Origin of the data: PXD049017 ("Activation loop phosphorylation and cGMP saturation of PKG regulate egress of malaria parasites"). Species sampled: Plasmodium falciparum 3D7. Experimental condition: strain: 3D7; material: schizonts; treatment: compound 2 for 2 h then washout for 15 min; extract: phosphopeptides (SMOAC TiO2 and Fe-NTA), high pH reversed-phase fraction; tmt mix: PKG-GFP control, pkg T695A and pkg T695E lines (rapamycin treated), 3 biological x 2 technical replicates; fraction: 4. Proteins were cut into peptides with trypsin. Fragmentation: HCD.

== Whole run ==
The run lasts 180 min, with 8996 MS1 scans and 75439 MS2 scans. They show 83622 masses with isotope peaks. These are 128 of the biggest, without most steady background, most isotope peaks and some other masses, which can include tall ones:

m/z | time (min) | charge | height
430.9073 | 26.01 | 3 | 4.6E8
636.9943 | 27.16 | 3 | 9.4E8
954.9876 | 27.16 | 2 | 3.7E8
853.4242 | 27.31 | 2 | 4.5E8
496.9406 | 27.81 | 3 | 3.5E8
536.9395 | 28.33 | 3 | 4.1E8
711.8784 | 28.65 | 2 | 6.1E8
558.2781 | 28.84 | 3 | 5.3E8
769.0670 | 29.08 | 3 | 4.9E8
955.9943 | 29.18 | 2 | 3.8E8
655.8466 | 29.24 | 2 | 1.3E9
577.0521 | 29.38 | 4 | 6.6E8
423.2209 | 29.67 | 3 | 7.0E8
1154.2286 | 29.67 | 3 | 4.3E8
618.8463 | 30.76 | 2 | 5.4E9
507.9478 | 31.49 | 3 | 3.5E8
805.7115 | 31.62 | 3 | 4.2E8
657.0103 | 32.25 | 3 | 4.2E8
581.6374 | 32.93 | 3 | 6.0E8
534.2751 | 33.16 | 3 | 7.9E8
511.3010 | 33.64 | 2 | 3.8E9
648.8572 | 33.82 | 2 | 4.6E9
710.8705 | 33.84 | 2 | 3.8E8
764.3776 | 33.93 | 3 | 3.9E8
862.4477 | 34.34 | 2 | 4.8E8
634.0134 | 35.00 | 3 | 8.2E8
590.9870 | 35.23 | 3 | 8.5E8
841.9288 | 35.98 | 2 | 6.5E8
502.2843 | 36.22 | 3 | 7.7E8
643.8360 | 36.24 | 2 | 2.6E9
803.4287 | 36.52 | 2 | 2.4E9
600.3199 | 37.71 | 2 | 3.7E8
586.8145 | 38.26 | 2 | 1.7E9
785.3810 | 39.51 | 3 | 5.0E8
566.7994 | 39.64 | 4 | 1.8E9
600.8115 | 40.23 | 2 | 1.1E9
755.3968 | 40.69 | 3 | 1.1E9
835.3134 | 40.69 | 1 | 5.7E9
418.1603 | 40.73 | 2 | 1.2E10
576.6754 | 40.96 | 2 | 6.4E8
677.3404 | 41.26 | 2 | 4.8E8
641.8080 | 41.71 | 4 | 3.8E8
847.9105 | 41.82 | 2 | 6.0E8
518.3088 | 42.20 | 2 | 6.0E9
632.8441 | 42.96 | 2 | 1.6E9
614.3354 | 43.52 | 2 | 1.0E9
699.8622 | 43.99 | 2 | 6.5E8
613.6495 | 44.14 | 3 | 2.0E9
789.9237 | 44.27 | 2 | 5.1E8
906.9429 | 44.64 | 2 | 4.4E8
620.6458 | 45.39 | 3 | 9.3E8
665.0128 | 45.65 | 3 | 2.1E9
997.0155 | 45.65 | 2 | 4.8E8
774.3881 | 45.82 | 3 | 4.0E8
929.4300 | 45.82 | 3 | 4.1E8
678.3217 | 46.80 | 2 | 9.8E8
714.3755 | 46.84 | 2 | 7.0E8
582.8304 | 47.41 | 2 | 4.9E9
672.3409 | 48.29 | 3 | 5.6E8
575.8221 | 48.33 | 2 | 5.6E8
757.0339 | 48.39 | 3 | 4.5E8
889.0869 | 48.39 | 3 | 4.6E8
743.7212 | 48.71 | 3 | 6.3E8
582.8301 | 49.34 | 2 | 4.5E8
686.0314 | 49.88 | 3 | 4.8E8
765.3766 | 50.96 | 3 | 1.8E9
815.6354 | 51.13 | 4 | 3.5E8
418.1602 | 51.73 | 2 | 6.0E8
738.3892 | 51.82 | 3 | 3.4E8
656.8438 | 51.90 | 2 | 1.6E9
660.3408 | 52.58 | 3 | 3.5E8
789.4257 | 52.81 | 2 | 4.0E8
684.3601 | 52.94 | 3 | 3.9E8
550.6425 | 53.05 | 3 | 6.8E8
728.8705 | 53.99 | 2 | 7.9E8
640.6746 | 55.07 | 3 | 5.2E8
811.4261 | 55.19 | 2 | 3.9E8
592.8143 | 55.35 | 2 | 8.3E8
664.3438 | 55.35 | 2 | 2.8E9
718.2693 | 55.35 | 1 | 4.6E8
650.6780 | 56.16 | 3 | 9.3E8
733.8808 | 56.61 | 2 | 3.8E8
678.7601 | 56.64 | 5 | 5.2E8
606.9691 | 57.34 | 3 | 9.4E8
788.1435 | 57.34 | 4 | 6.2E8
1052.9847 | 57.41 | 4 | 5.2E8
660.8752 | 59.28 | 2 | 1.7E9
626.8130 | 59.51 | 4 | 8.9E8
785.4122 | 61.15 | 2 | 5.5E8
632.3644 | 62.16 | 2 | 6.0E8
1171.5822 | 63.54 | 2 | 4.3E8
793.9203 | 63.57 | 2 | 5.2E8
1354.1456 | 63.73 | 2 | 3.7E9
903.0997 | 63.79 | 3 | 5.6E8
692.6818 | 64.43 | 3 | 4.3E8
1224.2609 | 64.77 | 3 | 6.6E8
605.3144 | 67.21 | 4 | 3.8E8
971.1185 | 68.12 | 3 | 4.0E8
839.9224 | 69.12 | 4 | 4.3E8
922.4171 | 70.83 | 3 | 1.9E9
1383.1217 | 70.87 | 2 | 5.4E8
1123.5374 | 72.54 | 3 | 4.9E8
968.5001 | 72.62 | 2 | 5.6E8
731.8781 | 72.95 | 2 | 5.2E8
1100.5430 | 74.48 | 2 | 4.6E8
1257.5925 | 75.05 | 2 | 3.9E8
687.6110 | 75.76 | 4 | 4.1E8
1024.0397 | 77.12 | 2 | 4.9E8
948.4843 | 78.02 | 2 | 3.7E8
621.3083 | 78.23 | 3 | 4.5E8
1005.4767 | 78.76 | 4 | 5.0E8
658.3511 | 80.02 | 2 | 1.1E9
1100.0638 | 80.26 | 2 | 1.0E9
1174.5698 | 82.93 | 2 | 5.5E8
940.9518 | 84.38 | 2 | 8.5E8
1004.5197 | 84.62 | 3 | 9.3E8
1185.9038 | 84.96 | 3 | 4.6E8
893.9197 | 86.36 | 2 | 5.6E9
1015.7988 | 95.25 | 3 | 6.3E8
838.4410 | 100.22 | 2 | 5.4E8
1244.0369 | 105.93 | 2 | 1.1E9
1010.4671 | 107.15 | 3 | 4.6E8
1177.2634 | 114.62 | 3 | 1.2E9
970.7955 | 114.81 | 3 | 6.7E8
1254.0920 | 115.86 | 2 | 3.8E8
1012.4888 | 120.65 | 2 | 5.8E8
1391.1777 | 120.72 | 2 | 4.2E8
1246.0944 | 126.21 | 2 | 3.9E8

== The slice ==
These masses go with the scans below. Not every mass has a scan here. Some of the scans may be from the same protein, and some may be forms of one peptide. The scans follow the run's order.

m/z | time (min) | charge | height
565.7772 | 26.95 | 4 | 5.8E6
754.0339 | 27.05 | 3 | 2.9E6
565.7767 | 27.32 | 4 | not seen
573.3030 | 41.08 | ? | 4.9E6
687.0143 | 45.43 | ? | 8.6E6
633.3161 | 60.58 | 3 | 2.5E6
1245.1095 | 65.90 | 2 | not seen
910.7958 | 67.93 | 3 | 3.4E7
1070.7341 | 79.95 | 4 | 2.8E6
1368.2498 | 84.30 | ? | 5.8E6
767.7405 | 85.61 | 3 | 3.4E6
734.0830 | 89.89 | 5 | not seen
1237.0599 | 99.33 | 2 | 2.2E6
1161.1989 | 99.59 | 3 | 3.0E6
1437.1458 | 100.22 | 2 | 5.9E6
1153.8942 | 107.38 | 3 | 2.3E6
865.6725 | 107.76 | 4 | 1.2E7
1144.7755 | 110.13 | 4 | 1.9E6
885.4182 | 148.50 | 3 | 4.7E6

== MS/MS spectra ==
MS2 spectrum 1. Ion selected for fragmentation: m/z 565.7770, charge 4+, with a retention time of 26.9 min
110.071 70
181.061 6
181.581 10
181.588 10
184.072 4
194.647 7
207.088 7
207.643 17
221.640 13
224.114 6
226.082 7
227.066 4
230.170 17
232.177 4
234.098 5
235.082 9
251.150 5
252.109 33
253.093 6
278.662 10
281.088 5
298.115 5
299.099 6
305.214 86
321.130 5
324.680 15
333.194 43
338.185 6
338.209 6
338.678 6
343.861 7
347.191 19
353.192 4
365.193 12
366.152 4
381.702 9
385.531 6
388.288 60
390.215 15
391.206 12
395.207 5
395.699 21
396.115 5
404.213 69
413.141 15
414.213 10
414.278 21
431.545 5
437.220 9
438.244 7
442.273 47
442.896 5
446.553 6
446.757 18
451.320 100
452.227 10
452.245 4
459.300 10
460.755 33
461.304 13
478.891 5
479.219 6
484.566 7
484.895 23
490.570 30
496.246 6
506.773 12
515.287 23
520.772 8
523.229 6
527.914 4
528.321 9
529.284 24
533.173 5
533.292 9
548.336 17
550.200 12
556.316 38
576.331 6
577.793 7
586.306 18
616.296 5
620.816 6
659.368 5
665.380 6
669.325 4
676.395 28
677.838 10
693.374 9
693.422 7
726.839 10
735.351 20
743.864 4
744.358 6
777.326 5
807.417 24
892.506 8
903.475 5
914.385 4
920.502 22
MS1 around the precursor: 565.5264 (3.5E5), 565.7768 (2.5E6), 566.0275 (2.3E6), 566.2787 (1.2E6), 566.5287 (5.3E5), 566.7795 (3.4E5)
Interpreted peaks:
y1: 451.320
y3: 693.422
b1: 442.273
b1²⁺: 221.640
b2: 556.316
b2²⁺: 278.662
b3: 693.374
b3²⁺: 347.191
b4: 807.417
b4²⁺: 404.213
b5: 920.502
b5²⁺: 460.755
b6²⁺: 529.284
b6³⁺: 353.192
b7²⁺: 586.306
b7³⁺: 391.206
b10³⁺: 523.229
y2-NH3: 548.336
y3-NH3: 676.395
b3-H2O²⁺: 338.185
b3-NH3²⁺: 338.678
b4-H2O²⁺: 395.207
b4-NH3²⁺: 395.699
b5-NH3: 903.475
b5-NH3²⁺: 452.245
b6-NH3²⁺: 520.772
b7-NH3²⁺: 577.793
b8-H3PO4²⁺: 620.816
b9-H3PO4²⁺: 677.838
b10-H3PO4²⁺: 735.351
a1: 414.278
a2: 528.321
a3: 665.380
a5: 892.506
NH-CO internal: 224.114
IH internal: 251.150
NH internal: 252.109
HNI internal: 365.193
NHN internal: 366.152
H immonium: 110.071
tag ion: 305.214
Hits:
#1 (+304.21)-HNHNIHNS(+79.97)NDQNK(+304.21) | confident

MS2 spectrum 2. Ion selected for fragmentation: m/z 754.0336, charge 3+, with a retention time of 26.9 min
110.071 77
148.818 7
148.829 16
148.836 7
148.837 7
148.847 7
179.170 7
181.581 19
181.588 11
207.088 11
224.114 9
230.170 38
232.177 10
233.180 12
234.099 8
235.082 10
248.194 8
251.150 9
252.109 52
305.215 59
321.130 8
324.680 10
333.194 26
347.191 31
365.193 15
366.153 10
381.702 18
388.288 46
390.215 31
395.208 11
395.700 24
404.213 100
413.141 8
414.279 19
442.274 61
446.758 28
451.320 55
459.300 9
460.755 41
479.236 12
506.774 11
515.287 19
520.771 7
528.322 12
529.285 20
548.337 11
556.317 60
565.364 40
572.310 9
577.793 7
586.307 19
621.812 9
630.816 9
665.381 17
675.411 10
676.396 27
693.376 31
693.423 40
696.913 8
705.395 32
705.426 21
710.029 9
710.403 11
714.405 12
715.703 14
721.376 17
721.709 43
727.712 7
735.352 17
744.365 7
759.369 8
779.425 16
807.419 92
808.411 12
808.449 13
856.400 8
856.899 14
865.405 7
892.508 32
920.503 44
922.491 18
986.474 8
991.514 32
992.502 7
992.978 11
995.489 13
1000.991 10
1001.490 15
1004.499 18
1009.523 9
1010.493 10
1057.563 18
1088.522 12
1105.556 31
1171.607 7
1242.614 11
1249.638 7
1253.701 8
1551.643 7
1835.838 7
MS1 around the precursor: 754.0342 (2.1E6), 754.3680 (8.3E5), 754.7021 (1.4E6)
Same neutral mass as scan 1, at another charge and at about the same time. The peaks in common include scan 1's b4, b4²⁺, b5, b5²⁺, b6²⁺, b7²⁺, y1 and y3.
Interpreted peaks:
y1: 451.320
y2: 565.364
y3: 693.423
y4: 808.449
y5: 922.491
b1: 442.274
b2: 556.317
b3: 693.376
b3²⁺: 347.191
b4: 807.419
b4²⁺: 404.213
b5: 920.503
b5²⁺: 460.755
b6: 1057.563
b6²⁺: 529.285
b7: 1171.607
b7²⁺: 586.307
y2-NH3: 548.337
y3-H2O: 675.411
y3-NH3: 676.396
y6-H3PO4: 991.514
y7-H3PO4: 1105.556
y8-H3PO4: 1242.614
y8-H3PO4²⁺: 621.812
b4-H2O²⁺: 395.208
b4-NH3²⁺: 395.700
b6-NH3²⁺: 520.771
b7-NH3²⁺: 577.793
b10-H3PO4²⁺: 735.352
b12-H3PO4²⁺: 856.400
a1: 414.279
a2: 528.322
a3: 665.381
a4: 779.425
a5: 892.508
precursor-H3PO4³⁺: 721.376
NH-CO internal: 224.114
IH internal: 251.150
NH internal: 252.109
HNI internal: 365.193
NHN internal: 366.153
NHNI internal: 479.236
H immonium: 110.071
tag ion: 305.215
precursor-H3PO4³⁺ 13C: 721.709
b12-H3PO4²⁺ 13C: 856.899
Hits:
#1 (+304.21)-HNHNIHNS(+79.97)NDQNK(+304.21) | confident

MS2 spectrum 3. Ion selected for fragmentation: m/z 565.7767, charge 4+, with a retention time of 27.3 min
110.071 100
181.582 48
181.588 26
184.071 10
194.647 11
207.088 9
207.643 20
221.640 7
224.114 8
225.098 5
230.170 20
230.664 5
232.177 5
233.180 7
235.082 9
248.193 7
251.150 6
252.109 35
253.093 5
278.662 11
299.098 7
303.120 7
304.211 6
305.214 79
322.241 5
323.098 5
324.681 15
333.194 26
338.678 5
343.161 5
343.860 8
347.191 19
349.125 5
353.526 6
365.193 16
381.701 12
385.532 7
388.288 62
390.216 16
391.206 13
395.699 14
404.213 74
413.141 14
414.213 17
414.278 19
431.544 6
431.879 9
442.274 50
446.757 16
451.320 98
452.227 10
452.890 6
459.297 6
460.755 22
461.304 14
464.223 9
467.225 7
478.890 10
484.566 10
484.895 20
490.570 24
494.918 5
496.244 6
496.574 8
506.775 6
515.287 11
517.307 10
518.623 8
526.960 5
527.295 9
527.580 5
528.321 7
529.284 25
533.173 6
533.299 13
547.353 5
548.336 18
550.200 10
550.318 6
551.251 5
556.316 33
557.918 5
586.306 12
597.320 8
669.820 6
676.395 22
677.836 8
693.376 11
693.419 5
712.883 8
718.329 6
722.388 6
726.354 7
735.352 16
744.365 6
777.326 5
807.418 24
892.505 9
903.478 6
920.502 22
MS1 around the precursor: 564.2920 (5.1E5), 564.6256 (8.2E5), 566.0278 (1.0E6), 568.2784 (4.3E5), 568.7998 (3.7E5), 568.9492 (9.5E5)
Same precursor as scan 1 and at about the same time. Shared peaks include scan 1's b4²⁺, b5, b5²⁺, b6²⁺, b7²⁺, b7³⁺, y1 and y3.
Interpreted peaks:
y1: 451.320
y3: 693.419
b1: 442.274
b1²⁺: 221.640
b2: 556.316
b2²⁺: 278.662
b3: 693.376
b3²⁺: 347.191
b4: 807.418
b4²⁺: 404.213
b5: 920.502
b5²⁺: 460.755
b6²⁺: 529.284
b7²⁺: 586.306
b7³⁺: 391.206
y2-H2O: 547.353
y2-NH3: 548.336
y3-NH3: 676.395
y9-H2O²⁺: 718.329
b3-NH3²⁺: 338.678
b4-NH3²⁺: 395.699
b5-NH3: 903.478
b9-H3PO4²⁺: 677.836
b10-H3PO4²⁺: 735.352
a1: 414.278
a2: 528.321
a5: 892.505
NH-CO internal: 224.114
IH internal: 251.150
NH internal: 252.109
HNI internal: 365.193
H immonium: 110.071
tag ion: 305.214
Hits:
#1 (+304.21)-HNHNIHNS(+79.97)NDQNK(+304.21) | confident

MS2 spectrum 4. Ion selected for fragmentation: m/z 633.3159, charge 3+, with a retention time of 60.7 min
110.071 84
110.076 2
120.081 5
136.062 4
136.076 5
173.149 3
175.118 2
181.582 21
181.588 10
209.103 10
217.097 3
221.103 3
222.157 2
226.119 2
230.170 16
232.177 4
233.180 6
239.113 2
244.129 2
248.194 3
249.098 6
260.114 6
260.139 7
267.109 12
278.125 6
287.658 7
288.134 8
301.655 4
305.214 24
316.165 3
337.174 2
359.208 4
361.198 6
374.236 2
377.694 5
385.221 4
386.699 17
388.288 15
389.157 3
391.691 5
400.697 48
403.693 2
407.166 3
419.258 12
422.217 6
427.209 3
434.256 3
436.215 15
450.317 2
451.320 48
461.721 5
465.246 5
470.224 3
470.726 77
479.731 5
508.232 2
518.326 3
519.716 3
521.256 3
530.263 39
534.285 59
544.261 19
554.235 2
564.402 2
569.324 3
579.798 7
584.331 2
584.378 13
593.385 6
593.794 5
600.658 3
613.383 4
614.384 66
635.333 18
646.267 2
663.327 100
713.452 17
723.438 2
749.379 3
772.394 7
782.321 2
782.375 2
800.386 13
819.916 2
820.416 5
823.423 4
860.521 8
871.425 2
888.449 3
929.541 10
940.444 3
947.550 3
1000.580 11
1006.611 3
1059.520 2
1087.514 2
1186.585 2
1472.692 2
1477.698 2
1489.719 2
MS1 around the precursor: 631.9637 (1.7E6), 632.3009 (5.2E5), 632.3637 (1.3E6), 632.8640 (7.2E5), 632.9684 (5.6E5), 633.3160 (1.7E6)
Interpreted peaks:
y1: 451.320
y2: 614.384
y3: 713.452
y4: 860.521
b1: 419.258
b2: 534.285
b3: 663.327
b4: 800.386
b4²⁺: 400.697
b5: 871.425
b5²⁺: 436.215
b6²⁺: 519.716
y5-H3PO4: 929.541
y6-H3PO4: 1000.580
y7-H3PO4²⁺: 569.324
b4-H2O: 782.375
b4-H2O²⁺: 391.691
b5-H2O²⁺: 427.209
b6-H3PO4: 940.444
b6-H3PO4²⁺: 470.726
b7-H3PO4: 1087.514
b7-H3PO4²⁺: 544.261
b8-H3PO4: 1186.585
b8-H3PO4²⁺: 593.794
a3: 635.333
a4: 772.394
precursor-H3PO4³⁺: 600.658
HA internal: 209.103
EH-CO internal: 239.113
EH-H2O internal: 249.098
EH internal: 267.109
H immonium: 110.071
F immonium: 120.081
Y immonium: 136.076
tag ion: 305.214
Hits:
#1 (+304.21)-NDEHAS(+79.97)FVYK(+304.21) | confident

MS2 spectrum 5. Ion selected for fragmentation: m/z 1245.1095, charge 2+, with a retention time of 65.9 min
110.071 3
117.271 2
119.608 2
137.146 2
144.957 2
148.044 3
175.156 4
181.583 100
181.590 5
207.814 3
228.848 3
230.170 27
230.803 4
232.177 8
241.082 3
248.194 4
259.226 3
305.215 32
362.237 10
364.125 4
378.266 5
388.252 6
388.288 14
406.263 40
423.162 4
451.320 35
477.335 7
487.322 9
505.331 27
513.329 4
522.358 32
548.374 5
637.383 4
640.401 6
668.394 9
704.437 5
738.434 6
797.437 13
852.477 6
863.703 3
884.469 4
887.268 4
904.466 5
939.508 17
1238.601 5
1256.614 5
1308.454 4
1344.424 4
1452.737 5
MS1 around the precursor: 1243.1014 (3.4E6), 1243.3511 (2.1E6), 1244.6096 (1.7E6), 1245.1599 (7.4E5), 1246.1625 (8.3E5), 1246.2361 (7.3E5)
Interpreted peaks:
y1: 451.320
y2: 522.358
y3: 637.383
y4: 738.434
y5: 852.477
y6: 939.508
b1: 406.263
b2: 505.331
b3: 668.394
b4: 797.437
b5: 884.469
b2-H2O: 487.322
a1: 378.266
a2: 477.335
a3: 640.401
tag ion: 305.215
Hits:
#1 (+304.21)-TVYESQNET(+79.97)ISNTDAK(+304.21) via the M+1 peak | leaning
#2 (+304.21)-TVYES(+79.97)QNETISNTDAK(+304.21) via the M+1 peak | doubtful
Same sequence; the site is what is uncertain.

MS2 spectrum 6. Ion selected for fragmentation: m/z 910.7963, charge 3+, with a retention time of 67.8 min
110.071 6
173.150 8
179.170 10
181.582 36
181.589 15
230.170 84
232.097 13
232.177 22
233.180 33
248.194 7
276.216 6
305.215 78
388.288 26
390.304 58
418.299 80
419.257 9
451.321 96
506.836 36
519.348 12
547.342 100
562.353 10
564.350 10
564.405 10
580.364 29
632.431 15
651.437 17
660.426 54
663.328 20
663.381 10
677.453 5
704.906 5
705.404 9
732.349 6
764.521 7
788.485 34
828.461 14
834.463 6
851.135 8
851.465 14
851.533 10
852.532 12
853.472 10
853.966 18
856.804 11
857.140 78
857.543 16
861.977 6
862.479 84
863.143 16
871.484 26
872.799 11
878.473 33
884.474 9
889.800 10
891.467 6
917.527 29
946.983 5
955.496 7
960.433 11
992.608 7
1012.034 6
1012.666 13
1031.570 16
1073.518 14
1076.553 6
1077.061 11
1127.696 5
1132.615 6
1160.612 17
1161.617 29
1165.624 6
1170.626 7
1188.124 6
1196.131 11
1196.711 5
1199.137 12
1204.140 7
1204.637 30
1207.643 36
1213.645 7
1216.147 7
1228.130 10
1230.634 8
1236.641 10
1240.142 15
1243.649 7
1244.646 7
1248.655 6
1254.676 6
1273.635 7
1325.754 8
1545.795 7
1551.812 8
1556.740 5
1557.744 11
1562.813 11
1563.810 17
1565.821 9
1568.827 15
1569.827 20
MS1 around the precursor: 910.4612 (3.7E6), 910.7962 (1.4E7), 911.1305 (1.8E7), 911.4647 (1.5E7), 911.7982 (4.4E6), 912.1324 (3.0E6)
Interpreted peaks:
y1: 451.321
y2: 580.364
y3: 1012.666
y3²⁺: 506.836
y4: 1127.696
y4²⁺: 564.350
b1: 418.299
b2: 547.342
b3: 660.426
b4: 788.485
b5: 917.527
b6: 1031.570
b7: 1160.612
y2-H2O: 562.353
y5-H3PO4: 1196.711
y6-H3PO4: 1325.754
y6-H3PO4²⁺: 663.381
b8-CH4SO: 1243.649
a1: 390.304
a2: 519.348
a3: 632.431
a7: 1132.615
tag ion: 305.215
b8-CH4SO 13C: 1244.646
Hits:
#1 (+304.21)-IEIQENEM(+15.99)ES(+79.97)DK(+304.21)EK(+304.21) | confident

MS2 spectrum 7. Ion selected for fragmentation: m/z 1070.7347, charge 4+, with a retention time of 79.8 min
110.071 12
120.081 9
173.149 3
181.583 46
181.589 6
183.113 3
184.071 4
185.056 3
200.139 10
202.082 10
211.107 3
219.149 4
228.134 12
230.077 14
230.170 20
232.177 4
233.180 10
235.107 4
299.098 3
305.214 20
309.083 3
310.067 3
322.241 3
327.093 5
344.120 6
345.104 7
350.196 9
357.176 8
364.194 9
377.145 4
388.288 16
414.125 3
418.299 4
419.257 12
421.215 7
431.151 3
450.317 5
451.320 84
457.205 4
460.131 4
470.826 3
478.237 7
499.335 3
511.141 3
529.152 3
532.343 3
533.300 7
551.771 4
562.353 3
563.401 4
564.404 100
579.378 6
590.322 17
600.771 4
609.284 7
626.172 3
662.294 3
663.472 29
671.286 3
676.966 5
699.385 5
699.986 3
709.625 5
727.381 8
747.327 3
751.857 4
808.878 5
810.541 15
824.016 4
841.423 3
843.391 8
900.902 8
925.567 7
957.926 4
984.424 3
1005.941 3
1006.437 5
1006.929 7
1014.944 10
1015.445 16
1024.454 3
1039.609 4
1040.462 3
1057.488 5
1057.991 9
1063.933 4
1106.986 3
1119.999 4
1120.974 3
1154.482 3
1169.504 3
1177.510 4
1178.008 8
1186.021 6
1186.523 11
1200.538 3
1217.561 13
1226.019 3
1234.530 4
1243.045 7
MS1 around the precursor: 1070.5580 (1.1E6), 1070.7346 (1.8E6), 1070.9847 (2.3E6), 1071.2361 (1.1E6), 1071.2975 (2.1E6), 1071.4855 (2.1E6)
Interpreted peaks:
y1: 451.320
y2: 564.404
y3: 663.472
y4: 810.541
y5: 925.567
y6: 1039.609
b1: 419.257
b2: 533.300
b3: 590.322
b4: 727.381
b4²⁺: 364.194
b5: 841.423
b5²⁺: 421.215
b6²⁺: 478.237
b7²⁺: 551.771
b8: 1217.561
b8²⁺: 609.284
b10²⁺: 751.857
b11²⁺: 808.878
b15²⁺: 1063.933
b15³⁺: 709.625
b16³⁺: 747.327
b8-NH3: 1200.538
b8-NH3²⁺: 600.771
b12-H3PO4²⁺: 843.391
b13-H3PO4²⁺: 900.902
b14-H3PO4²⁺: 957.926
b15-H3PO4²⁺: 1014.944
b18-H3PO4²⁺: 1186.021
b19-H3PO4²⁺: 1243.045
a4: 699.385
NS-H2O internal: 184.071
NI-CO internal: 200.139
NS internal: 202.082
NI internal: 228.134
DN internal: 230.077
DNN internal: 344.120
NDD internal: 345.104
NFD internal: 377.145
NSND internal: 431.151
DNNI internal: 457.205
DDND internal: 460.131
H immonium: 110.071
F immonium: 120.081
tag ion: 305.214
b15-H3PO4²⁺ 13C: 1015.445
b18-H3PO4²⁺ 13C: 1186.523
Hits:
#1 (+304.21)-NNGHNNFDERNS(+79.97)DNNINDNINSNDDNDFVLK(+304.21) | confident

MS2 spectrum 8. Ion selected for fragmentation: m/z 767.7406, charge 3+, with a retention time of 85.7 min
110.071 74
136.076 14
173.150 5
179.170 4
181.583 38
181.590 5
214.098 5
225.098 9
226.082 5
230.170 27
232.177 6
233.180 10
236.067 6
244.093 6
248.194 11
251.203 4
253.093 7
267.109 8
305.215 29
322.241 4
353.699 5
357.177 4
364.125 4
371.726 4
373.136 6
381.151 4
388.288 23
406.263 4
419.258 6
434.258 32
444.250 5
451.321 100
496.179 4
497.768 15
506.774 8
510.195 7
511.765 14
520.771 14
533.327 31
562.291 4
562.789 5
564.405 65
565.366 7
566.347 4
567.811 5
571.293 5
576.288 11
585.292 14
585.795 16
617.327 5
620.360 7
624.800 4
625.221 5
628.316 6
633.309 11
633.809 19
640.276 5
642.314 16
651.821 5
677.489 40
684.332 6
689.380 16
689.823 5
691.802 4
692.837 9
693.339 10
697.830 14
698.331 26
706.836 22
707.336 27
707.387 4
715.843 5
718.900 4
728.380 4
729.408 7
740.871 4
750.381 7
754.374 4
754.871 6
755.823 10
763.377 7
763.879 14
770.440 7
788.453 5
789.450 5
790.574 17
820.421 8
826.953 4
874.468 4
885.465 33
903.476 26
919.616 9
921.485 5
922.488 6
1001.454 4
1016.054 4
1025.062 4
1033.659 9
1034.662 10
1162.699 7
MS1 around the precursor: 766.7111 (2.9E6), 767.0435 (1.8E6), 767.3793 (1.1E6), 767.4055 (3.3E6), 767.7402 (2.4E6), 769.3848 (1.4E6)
Interpreted peaks:
y1: 451.321
y2: 564.405
y3: 677.489
y4: 790.574
y5: 919.616
y6: 1033.659
y7: 1162.699
b1: 434.258
b2: 533.327
b3: 620.360
b6: 1001.454
b10²⁺: 755.823
b4-H3PO4: 689.380
b5-H3PO4: 788.453
b6-H3PO4: 903.476
b7-H3PO4²⁺: 520.771
b8-H3PO4²⁺: 585.292
b9-H3PO4²⁺: 642.314
b10-H3PO4²⁺: 706.836
b11-H3PO4²⁺: 763.377
a1: 406.263
DH-CO internal: 225.098
EN-H2O internal: 226.082
EN internal: 244.093
DH internal: 253.093
HE internal: 267.109
NEL internal: 357.177
ENE internal: 373.136
HEN internal: 381.151
DHEN internal: 496.179
HENE internal: 510.195
H immonium: 110.071
tag ion: 305.215
b8-H3PO4²⁺ 13C: 585.795
b10-H3PO4²⁺ 13C: 707.336
b11-H3PO4²⁺ 13C: 763.879
b5-H3PO4 13C: 789.450
y6 13C: 1034.662
Hits:
#1 (+304.21)-EVSS(+79.97)VDHENELLLK(+304.21) via the M+1 peak | fairly confident
#2 (+304.21)-EVS(+79.97)SVDHENELLLK(+304.21) via the M+1 peak | doubtful
Same sequence; the site is what is uncertain.

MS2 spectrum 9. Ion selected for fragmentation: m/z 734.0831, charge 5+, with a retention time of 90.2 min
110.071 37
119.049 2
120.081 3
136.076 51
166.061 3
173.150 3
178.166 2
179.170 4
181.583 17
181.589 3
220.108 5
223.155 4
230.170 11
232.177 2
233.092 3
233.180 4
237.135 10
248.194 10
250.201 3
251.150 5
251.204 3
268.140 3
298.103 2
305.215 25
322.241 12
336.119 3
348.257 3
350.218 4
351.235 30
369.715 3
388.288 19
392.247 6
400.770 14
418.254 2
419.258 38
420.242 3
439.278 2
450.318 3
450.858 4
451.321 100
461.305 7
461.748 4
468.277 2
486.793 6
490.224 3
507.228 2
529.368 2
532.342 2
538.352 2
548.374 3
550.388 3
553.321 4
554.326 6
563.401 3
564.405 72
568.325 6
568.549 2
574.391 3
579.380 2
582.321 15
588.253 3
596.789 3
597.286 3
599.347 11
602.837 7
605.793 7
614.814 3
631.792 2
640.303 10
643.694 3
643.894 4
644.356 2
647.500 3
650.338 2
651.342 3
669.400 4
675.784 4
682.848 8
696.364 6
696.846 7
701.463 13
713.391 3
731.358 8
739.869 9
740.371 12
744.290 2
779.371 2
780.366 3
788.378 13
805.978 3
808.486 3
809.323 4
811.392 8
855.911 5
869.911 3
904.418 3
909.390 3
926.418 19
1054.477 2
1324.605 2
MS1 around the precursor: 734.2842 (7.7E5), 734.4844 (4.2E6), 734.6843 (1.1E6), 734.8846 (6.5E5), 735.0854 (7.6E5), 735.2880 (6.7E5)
Interpreted peaks: -
Hits: no confident match

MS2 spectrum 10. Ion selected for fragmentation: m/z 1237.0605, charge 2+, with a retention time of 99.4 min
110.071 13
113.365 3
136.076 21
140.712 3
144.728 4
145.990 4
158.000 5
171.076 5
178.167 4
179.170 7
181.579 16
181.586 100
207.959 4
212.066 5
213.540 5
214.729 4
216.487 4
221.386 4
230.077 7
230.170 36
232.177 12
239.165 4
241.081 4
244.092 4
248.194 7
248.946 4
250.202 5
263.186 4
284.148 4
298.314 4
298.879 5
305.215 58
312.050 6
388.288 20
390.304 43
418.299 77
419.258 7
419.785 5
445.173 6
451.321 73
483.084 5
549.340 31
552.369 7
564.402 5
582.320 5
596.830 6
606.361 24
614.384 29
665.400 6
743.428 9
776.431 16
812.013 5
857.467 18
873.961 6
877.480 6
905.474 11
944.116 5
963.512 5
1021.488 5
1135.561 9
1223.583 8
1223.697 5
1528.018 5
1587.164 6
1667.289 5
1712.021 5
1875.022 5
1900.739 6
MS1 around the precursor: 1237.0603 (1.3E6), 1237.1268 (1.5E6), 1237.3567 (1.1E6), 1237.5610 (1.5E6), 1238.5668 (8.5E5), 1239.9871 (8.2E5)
Interpreted peaks:
y1: 451.321
y2: 614.384
y3: 743.428
y4: 857.467
y6: 1135.561
b1: 418.299
b2: 549.340
b3: 606.361
b5-H3PO4: 776.431
b6-H3PO4: 905.474
a1: 390.304
DN internal: 230.077
NE internal: 244.092
Y immonium: 136.076
tag ion: 305.215
Hits:
#1 (+304.21)-IMGST(+79.97)EYGDYDNEYK(+304.21) | tentative
#2 (+304.21)-IMGS(+79.97)TEYGDYDNEYK(+304.21) | tentative
#3 (+304.21)-IMGSTEY(+79.97)GDYDNEYK(+304.21) | doubtful
Same sequence; the site is what is uncertain.

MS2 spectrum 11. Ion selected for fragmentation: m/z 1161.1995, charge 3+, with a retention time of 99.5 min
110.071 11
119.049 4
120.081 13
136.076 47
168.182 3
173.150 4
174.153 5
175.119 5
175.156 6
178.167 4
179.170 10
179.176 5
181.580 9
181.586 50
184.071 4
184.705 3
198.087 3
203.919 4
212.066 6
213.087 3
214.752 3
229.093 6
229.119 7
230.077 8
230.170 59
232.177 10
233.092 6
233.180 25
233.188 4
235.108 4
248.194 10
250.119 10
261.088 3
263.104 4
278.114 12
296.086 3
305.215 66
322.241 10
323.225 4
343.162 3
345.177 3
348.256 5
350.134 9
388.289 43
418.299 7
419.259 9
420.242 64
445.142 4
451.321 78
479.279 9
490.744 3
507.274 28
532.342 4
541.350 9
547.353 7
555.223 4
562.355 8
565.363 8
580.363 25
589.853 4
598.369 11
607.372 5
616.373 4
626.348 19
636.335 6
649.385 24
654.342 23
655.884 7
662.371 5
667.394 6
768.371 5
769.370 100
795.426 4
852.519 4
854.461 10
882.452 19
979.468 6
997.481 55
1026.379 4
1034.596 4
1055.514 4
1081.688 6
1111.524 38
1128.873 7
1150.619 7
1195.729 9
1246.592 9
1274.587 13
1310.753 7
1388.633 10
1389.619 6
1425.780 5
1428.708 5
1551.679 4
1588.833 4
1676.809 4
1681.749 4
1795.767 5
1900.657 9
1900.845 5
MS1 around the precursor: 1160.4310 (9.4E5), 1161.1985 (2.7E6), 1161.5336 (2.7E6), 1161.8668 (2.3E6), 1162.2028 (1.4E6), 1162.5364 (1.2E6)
Interpreted peaks:
y1: 451.321
y2: 580.363
b1: 420.242
b2: 507.274
b3: 654.342
b4: 769.370
b5: 882.452
b6: 997.481
b7: 1111.524
b8: 1274.587
b9: 1388.633
b12: 1795.767
y2-H2O: 562.355
y3-H3PO4: 649.385
y4-H3PO4: 1081.688
y4-H3PO4²⁺: 541.350
y5-H3PO4: 1195.729
y5-H3PO4²⁺: 598.369
y6-H3PO4: 1310.753
y6-H3PO4²⁺: 655.884
y7-H3PO4: 1425.780
y12-H3PO4²⁺: 1055.514
b3-H2O: 636.335
b6-H2O: 979.468
a2: 479.279
a3: 626.348
a5: 854.461
a8: 1246.592
DL internal: 229.119
DN internal: 230.077
SF internal: 235.108
NY-CO internal: 250.119
FD internal: 263.104
NY internal: 278.114
LDN internal: 343.162
SFD internal: 350.134
NK(+304.21) internal: 547.353
NYNY internal: 555.223
F immonium: 120.081
Y immonium: 136.076
tag ion: 305.215
Hits:
#1 (+304.21)-DSFDLDNYNYEDYDDNK(+304.21)S(+79.97)EK(+304.21) | confident

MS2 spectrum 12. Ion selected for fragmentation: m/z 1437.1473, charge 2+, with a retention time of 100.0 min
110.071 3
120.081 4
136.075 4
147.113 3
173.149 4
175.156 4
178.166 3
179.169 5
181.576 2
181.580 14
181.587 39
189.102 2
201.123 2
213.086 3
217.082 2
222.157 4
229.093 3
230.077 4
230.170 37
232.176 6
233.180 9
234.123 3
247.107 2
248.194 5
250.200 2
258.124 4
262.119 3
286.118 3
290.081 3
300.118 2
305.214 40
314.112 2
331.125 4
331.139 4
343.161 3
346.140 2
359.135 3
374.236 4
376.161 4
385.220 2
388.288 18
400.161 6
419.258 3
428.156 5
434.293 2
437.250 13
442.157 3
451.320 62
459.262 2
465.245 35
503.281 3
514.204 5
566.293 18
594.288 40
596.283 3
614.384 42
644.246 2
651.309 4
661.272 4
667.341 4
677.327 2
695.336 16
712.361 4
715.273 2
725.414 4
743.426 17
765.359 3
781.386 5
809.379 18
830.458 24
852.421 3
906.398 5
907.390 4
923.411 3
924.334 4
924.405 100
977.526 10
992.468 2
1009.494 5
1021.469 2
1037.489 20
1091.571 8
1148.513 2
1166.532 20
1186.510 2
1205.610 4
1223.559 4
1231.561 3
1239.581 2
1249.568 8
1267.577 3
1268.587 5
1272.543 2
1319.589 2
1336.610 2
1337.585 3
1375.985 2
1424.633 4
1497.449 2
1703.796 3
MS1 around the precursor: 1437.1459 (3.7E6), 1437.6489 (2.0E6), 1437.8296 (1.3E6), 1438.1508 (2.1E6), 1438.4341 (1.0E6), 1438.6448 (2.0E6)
Interpreted peaks:
y1: 451.320
y2: 614.384
y3: 743.426
y4: 830.458
y5: 977.526
y6: 1091.571
y7: 1205.610
b1: 465.245
b2: 594.288
b3: 695.336
b4: 809.379
b5: 924.405
b6: 1037.489
b7: 1166.532
b8: 1267.577
y1-NH3: 434.293
y3-H2O: 725.414
b3-H2O: 677.327
b5-H2O: 906.398
b7-H2O: 1148.513
b8-H2O: 1249.568
b9-H2O: 1336.610
b9-NH3: 1337.585
a1: 437.250
a2: 566.293
a3: 667.341
a4: 781.386
a6: 1009.494
a8: 1239.581
SE internal: 217.082
NN internal: 229.093
ND internal: 230.077
FN-CO internal: 234.123
FN internal: 262.119
TND internal: 331.125
NDI internal: 343.161
FNN internal: 376.161
F immonium: 120.081
Y immonium: 136.075
tag ion: 305.214
Hits:
#1 (+304.21)-C(+57.02)ETNDIETSS(+79.97)FNNFSEYK(+304.21) | leaning
#2 (+304.21)-C(+57.02)ETNDIETS(+79.97)SFNNFSEYK(+304.21) | doubtful
Same sequence; the site is what is uncertain.

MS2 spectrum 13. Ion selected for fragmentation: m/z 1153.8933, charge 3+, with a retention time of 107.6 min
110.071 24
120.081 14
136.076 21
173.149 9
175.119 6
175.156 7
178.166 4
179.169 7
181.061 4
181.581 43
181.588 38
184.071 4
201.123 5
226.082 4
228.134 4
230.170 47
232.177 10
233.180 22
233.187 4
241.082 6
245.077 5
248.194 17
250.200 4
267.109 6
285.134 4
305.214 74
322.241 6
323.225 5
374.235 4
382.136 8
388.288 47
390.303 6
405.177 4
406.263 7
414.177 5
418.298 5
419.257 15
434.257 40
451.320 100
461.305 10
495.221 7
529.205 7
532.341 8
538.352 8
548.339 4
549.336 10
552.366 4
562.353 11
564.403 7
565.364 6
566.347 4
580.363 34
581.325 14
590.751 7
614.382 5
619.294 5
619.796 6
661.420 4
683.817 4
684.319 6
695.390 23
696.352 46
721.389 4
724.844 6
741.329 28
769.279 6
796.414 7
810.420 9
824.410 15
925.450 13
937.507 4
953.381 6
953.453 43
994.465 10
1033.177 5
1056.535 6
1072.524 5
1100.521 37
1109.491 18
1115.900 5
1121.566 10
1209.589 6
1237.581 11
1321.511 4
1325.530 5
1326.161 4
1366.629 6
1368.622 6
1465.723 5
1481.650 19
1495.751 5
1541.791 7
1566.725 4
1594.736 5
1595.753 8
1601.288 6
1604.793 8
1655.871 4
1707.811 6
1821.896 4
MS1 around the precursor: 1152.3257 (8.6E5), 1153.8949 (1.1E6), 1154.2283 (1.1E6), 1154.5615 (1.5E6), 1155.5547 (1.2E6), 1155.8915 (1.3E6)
Interpreted peaks:
y1: 451.320
y2: 580.363
y3: 695.390
y4: 810.420
y5: 925.450
b1: 434.257
b2: 581.325
b3: 696.352
b4: 824.410
b5: 953.453
b6: 1100.521
b7: 1237.581
b7²⁺: 619.294
b8: 1366.629
b8²⁺: 683.817
b9: 1481.650
b9²⁺: 741.329
b10: 1594.736
b11: 1707.811
y2-H2O: 562.353
y6-H3PO4: 994.465
y7-H3PO4: 1109.491
y8-H3PO4: 1541.791
a1: 406.263
a4: 796.414
a6: 1072.524
a7: 1209.589
ED internal: 245.077
HE internal: 267.109
FH internal: 285.134
HED internal: 382.136
QEF internal: 405.177
EFH internal: 414.177
HEDI internal: 495.221
FHED internal: 529.205
K(+304.21)D internal: 548.339
LK(+304.21)D internal: 661.420
H immonium: 110.071
F immonium: 120.081
tag ion: 305.214
b7²⁺ 13C: 619.796
b8²⁺ 13C: 684.319
b10 13C: 1595.753
Hits:
#1 (+304.21)-EFDQEFHEDILLK(+304.21)DS(+79.97)DDDEK(+304.21) | confident

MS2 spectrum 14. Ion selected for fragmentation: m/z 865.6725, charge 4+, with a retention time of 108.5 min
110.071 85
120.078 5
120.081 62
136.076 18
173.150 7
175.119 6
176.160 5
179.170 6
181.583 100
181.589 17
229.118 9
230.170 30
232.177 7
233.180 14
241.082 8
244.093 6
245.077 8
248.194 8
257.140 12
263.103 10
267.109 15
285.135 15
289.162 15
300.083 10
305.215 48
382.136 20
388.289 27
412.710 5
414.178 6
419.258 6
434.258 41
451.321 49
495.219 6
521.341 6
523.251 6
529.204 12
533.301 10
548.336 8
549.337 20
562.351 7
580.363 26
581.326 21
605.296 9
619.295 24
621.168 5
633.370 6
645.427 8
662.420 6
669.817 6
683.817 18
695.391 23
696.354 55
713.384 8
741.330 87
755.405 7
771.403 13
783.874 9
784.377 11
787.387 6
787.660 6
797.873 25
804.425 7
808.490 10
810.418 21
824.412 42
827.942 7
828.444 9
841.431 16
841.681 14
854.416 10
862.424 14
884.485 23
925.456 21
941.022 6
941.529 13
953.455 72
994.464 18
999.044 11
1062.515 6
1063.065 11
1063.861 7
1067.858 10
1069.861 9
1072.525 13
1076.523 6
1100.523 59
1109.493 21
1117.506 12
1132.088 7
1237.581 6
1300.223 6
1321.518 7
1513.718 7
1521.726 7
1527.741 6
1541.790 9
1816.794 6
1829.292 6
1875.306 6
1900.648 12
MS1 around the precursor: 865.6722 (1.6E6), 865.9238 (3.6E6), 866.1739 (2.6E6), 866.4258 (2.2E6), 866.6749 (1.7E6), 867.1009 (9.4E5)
The same neutral mass as scan 13, in a different charge state. The peaks in common include that scan's b7, b7²⁺, b8²⁺, b9²⁺, y1, y2, y3 and y4.
Interpreted peaks:
y1: 451.321
y2: 580.363
y3: 695.391
y4: 810.418
y14³⁺: 787.387
y19²⁺: 1513.718
b1: 434.258
b2: 581.326
b3: 696.354
b4: 824.412
b5: 953.455
b6: 1100.523
b7: 1237.581
b7²⁺: 619.295
b8²⁺: 683.817
b9²⁺: 741.330
b10²⁺: 797.873
b11²⁺: 854.416
y2-H2O: 562.351
y6-H3PO4: 994.464
y7-H3PO4: 1109.493
y8-H3PO4: 1541.790
y8-H3PO4²⁺: 771.403
y9-H3PO4²⁺: 827.942
y10-H3PO4²⁺: 884.485
y11-H3PO4²⁺: 941.022
y13-H3PO4²⁺: 1063.065
a5: 925.456
a6: 1072.525
DI internal: 229.118
DQ internal: 244.093
ED internal: 245.077
FH-CO internal: 257.140
FD internal: 263.103
HE internal: 267.109
FH internal: 285.135
HED internal: 382.136
EFH internal: 414.178
HEDI internal: 495.219
FHED internal: 529.204
K(+304.21)D internal: 548.336
H immonium: 110.071
F immonium: 120.081
tag ion: 305.215
y9-H3PO4²⁺ 13C: 828.444
y11-H3PO4²⁺ 13C: 941.529
Hits:
#1 (+304.21)-EFDQEFHEDILLK(+304.21)DS(+79.97)DDDEK(+304.21) | confident

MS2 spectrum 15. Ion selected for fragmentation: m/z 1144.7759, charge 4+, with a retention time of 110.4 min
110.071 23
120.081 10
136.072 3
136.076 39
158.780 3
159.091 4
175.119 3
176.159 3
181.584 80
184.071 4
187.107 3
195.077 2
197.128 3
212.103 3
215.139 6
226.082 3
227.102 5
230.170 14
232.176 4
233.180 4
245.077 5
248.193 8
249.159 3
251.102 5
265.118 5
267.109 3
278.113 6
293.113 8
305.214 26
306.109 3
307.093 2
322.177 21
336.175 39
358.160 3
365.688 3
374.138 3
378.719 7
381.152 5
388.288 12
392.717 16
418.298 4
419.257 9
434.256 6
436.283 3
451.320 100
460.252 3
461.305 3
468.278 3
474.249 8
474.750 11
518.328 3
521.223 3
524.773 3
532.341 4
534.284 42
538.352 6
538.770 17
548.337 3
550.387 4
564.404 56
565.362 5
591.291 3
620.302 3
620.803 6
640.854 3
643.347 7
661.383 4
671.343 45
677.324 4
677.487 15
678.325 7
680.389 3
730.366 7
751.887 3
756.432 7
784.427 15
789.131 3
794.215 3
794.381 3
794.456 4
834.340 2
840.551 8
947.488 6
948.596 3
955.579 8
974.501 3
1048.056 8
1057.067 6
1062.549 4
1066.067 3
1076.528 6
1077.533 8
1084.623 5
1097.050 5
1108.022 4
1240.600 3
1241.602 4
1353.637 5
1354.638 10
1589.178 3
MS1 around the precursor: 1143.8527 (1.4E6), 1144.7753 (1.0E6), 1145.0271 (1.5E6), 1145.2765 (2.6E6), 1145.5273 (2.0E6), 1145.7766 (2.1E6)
Interpreted peaks:
y1: 451.320
y2: 564.404
y3: 677.487
y4: 840.551
y5: 955.579
y6: 1084.623
b1: 419.257
b2: 534.284
b3: 671.343
b3²⁺: 336.175
b4: 784.427
b4²⁺: 392.717
b5: 947.488
b5²⁺: 474.249
b6: 1076.528
b6²⁺: 538.770
b7²⁺: 620.302
b8: 1353.637
b8²⁺: 677.324
a3: 643.347
a4: 756.432
TL-H2O internal: 197.128
NP internal: 212.103
TL internal: 215.139
PE internal: 227.102
ED internal: 245.077
YT internal: 265.118
EH internal: 267.109
YN internal: 278.113
YE internal: 293.113
LED internal: 358.160
PEM(+15.99) internal: 374.138
NEH internal: 381.152
LEDY internal: 521.223
H immonium: 110.071
Y immonium: 136.076
tag ion: 305.214
b6 13C: 1077.533
Hits:
#1 (+304.21)-NDHIYEYNPEM(+15.99)NS(+79.97)QNINEHNEEYTLEDYIIK(+304.21) | tentative
#2 (+304.21)-NDHIYEYNPEM(+15.99)NSQNINEHNEEYT(+79.97)LEDYIIK(+304.21) | doubtful
#3 (+304.21)-NDHIYEYNPEM(+15.99)NSQNINEHNEEY(+79.97)TLEDYIIK(+304.21) | doubtful
Same sequence; the site is what is uncertain.

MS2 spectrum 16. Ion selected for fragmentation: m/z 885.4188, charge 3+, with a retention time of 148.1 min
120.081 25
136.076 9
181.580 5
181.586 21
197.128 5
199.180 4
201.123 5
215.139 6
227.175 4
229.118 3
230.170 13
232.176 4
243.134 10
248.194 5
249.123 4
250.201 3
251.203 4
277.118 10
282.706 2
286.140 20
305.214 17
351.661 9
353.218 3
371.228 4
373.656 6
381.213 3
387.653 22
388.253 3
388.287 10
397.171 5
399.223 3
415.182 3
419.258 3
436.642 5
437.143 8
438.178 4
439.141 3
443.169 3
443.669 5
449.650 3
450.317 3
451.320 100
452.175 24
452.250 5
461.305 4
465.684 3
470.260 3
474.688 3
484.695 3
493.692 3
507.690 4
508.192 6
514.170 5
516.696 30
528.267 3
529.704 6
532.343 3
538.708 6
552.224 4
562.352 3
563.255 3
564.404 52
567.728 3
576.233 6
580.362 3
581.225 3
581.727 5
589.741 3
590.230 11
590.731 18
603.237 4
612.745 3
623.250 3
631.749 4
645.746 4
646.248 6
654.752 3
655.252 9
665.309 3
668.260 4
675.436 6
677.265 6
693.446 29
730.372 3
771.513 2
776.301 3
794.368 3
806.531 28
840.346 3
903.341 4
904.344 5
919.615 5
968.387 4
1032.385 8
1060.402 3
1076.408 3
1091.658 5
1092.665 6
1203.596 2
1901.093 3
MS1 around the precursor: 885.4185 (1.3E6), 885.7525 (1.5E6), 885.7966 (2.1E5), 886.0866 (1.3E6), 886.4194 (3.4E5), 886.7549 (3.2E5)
Interpreted peaks: -
Hits: unidentified

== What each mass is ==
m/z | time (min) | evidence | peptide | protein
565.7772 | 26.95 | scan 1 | (+304.21)-HNHNIHNS(+79.97)NDQNK(+304.21) | Uncharacterized protein (Q8IBM0)
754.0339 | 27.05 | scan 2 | (+304.21)-HNHNIHNS(+79.97)NDQNK(+304.21) | Uncharacterized protein (Q8IBM0)
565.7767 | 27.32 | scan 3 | (+304.21)-HNHNIHNS(+79.97)NDQNK(+304.21) | Uncharacterized protein (Q8IBM0)
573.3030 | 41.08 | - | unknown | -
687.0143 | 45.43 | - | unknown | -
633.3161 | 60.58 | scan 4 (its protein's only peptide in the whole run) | (+304.21)-NDEHAS(+79.97)FVYK(+304.21) | Uncharacterized protein (C6KT38) (rests on one peptide)
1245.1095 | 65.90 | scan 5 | (+304.21)-TVYESQNET(+79.97)ISNTDAK(+304.21) via the M+1 peak (site uncertain) | Uncharacterized protein (Q8IBM0)
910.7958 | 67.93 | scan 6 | (+304.21)-IEIQENEM(+15.99)ES(+79.97)DK(+304.21)EK(+304.21) | PF07_0021
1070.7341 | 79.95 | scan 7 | (+304.21)-NNGHNNFDERNS(+79.97)DNNINDNINSNDDNDFVLK(+304.21) | Uncharacterized protein (Q8IEC9)
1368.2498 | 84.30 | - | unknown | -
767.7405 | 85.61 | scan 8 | (+304.21)-EVSS(+79.97)VDHENELLLK(+304.21) via the M+1 peak (site uncertain) | Uncharacterized protein (Q8IEC9)
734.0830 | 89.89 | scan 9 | unknown | -
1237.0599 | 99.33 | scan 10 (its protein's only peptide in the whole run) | (+304.21)-IMGST(+79.97)EYGDYDNEYK(+304.21) (site uncertain) | Uncharacterized protein (Q8IK98) (rests on one peptide)
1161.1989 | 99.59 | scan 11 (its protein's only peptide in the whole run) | (+304.21)-DSFDLDNYNYEDYDDNK(+304.21)S(+79.97)EK(+304.21) | Protein kinase 1 (C0H4W5) (rests on one peptide)
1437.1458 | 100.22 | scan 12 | (+304.21)-C(+57.02)ETNDIETSS(+79.97)FNNFSEYK(+304.21) (site uncertain) | Uncharacterized protein (Q8IEC9)
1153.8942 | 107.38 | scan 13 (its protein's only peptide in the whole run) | (+304.21)-EFDQEFHEDILLK(+304.21)DS(+79.97)DDDEK(+304.21) | WD repeat-containing protein, putative (Q8IM06) (rests on one peptide)
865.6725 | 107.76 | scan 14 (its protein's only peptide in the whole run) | (+304.21)-EFDQEFHEDILLK(+304.21)DS(+79.97)DDDEK(+304.21) | WD repeat-containing protein, putative (Q8IM06) (rests on one peptide)
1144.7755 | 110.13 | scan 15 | (+304.21)-NDHIYEYNPEM(+15.99)NS(+79.97)QNINEHNEEYTLEDYIIK(+304.21) (site uncertain) | PF07_0021
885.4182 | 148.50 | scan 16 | unknown | -

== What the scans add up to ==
- Scans 1, 2, 3 and 5: 2 peptides of Uncharacterized protein (PF3D7_0723300, Q8IBM0). These scans cover residues 269-281 and 342-357 of its 880 residues.
- Scans 6 and 15: 2 peptides of Uncharacterized protein PF07_0021 (PF07_0021, Q8IC19). These scans cover residues 754-784 and 890-903 of its 989 residues.
- Scans 7, 8 and 12: 3 peptides of Uncharacterized protein (PF3D7_1318700, Q8IEC9). These scans cover residues 318-331, 389-419 and 692-709 of its 749 residues.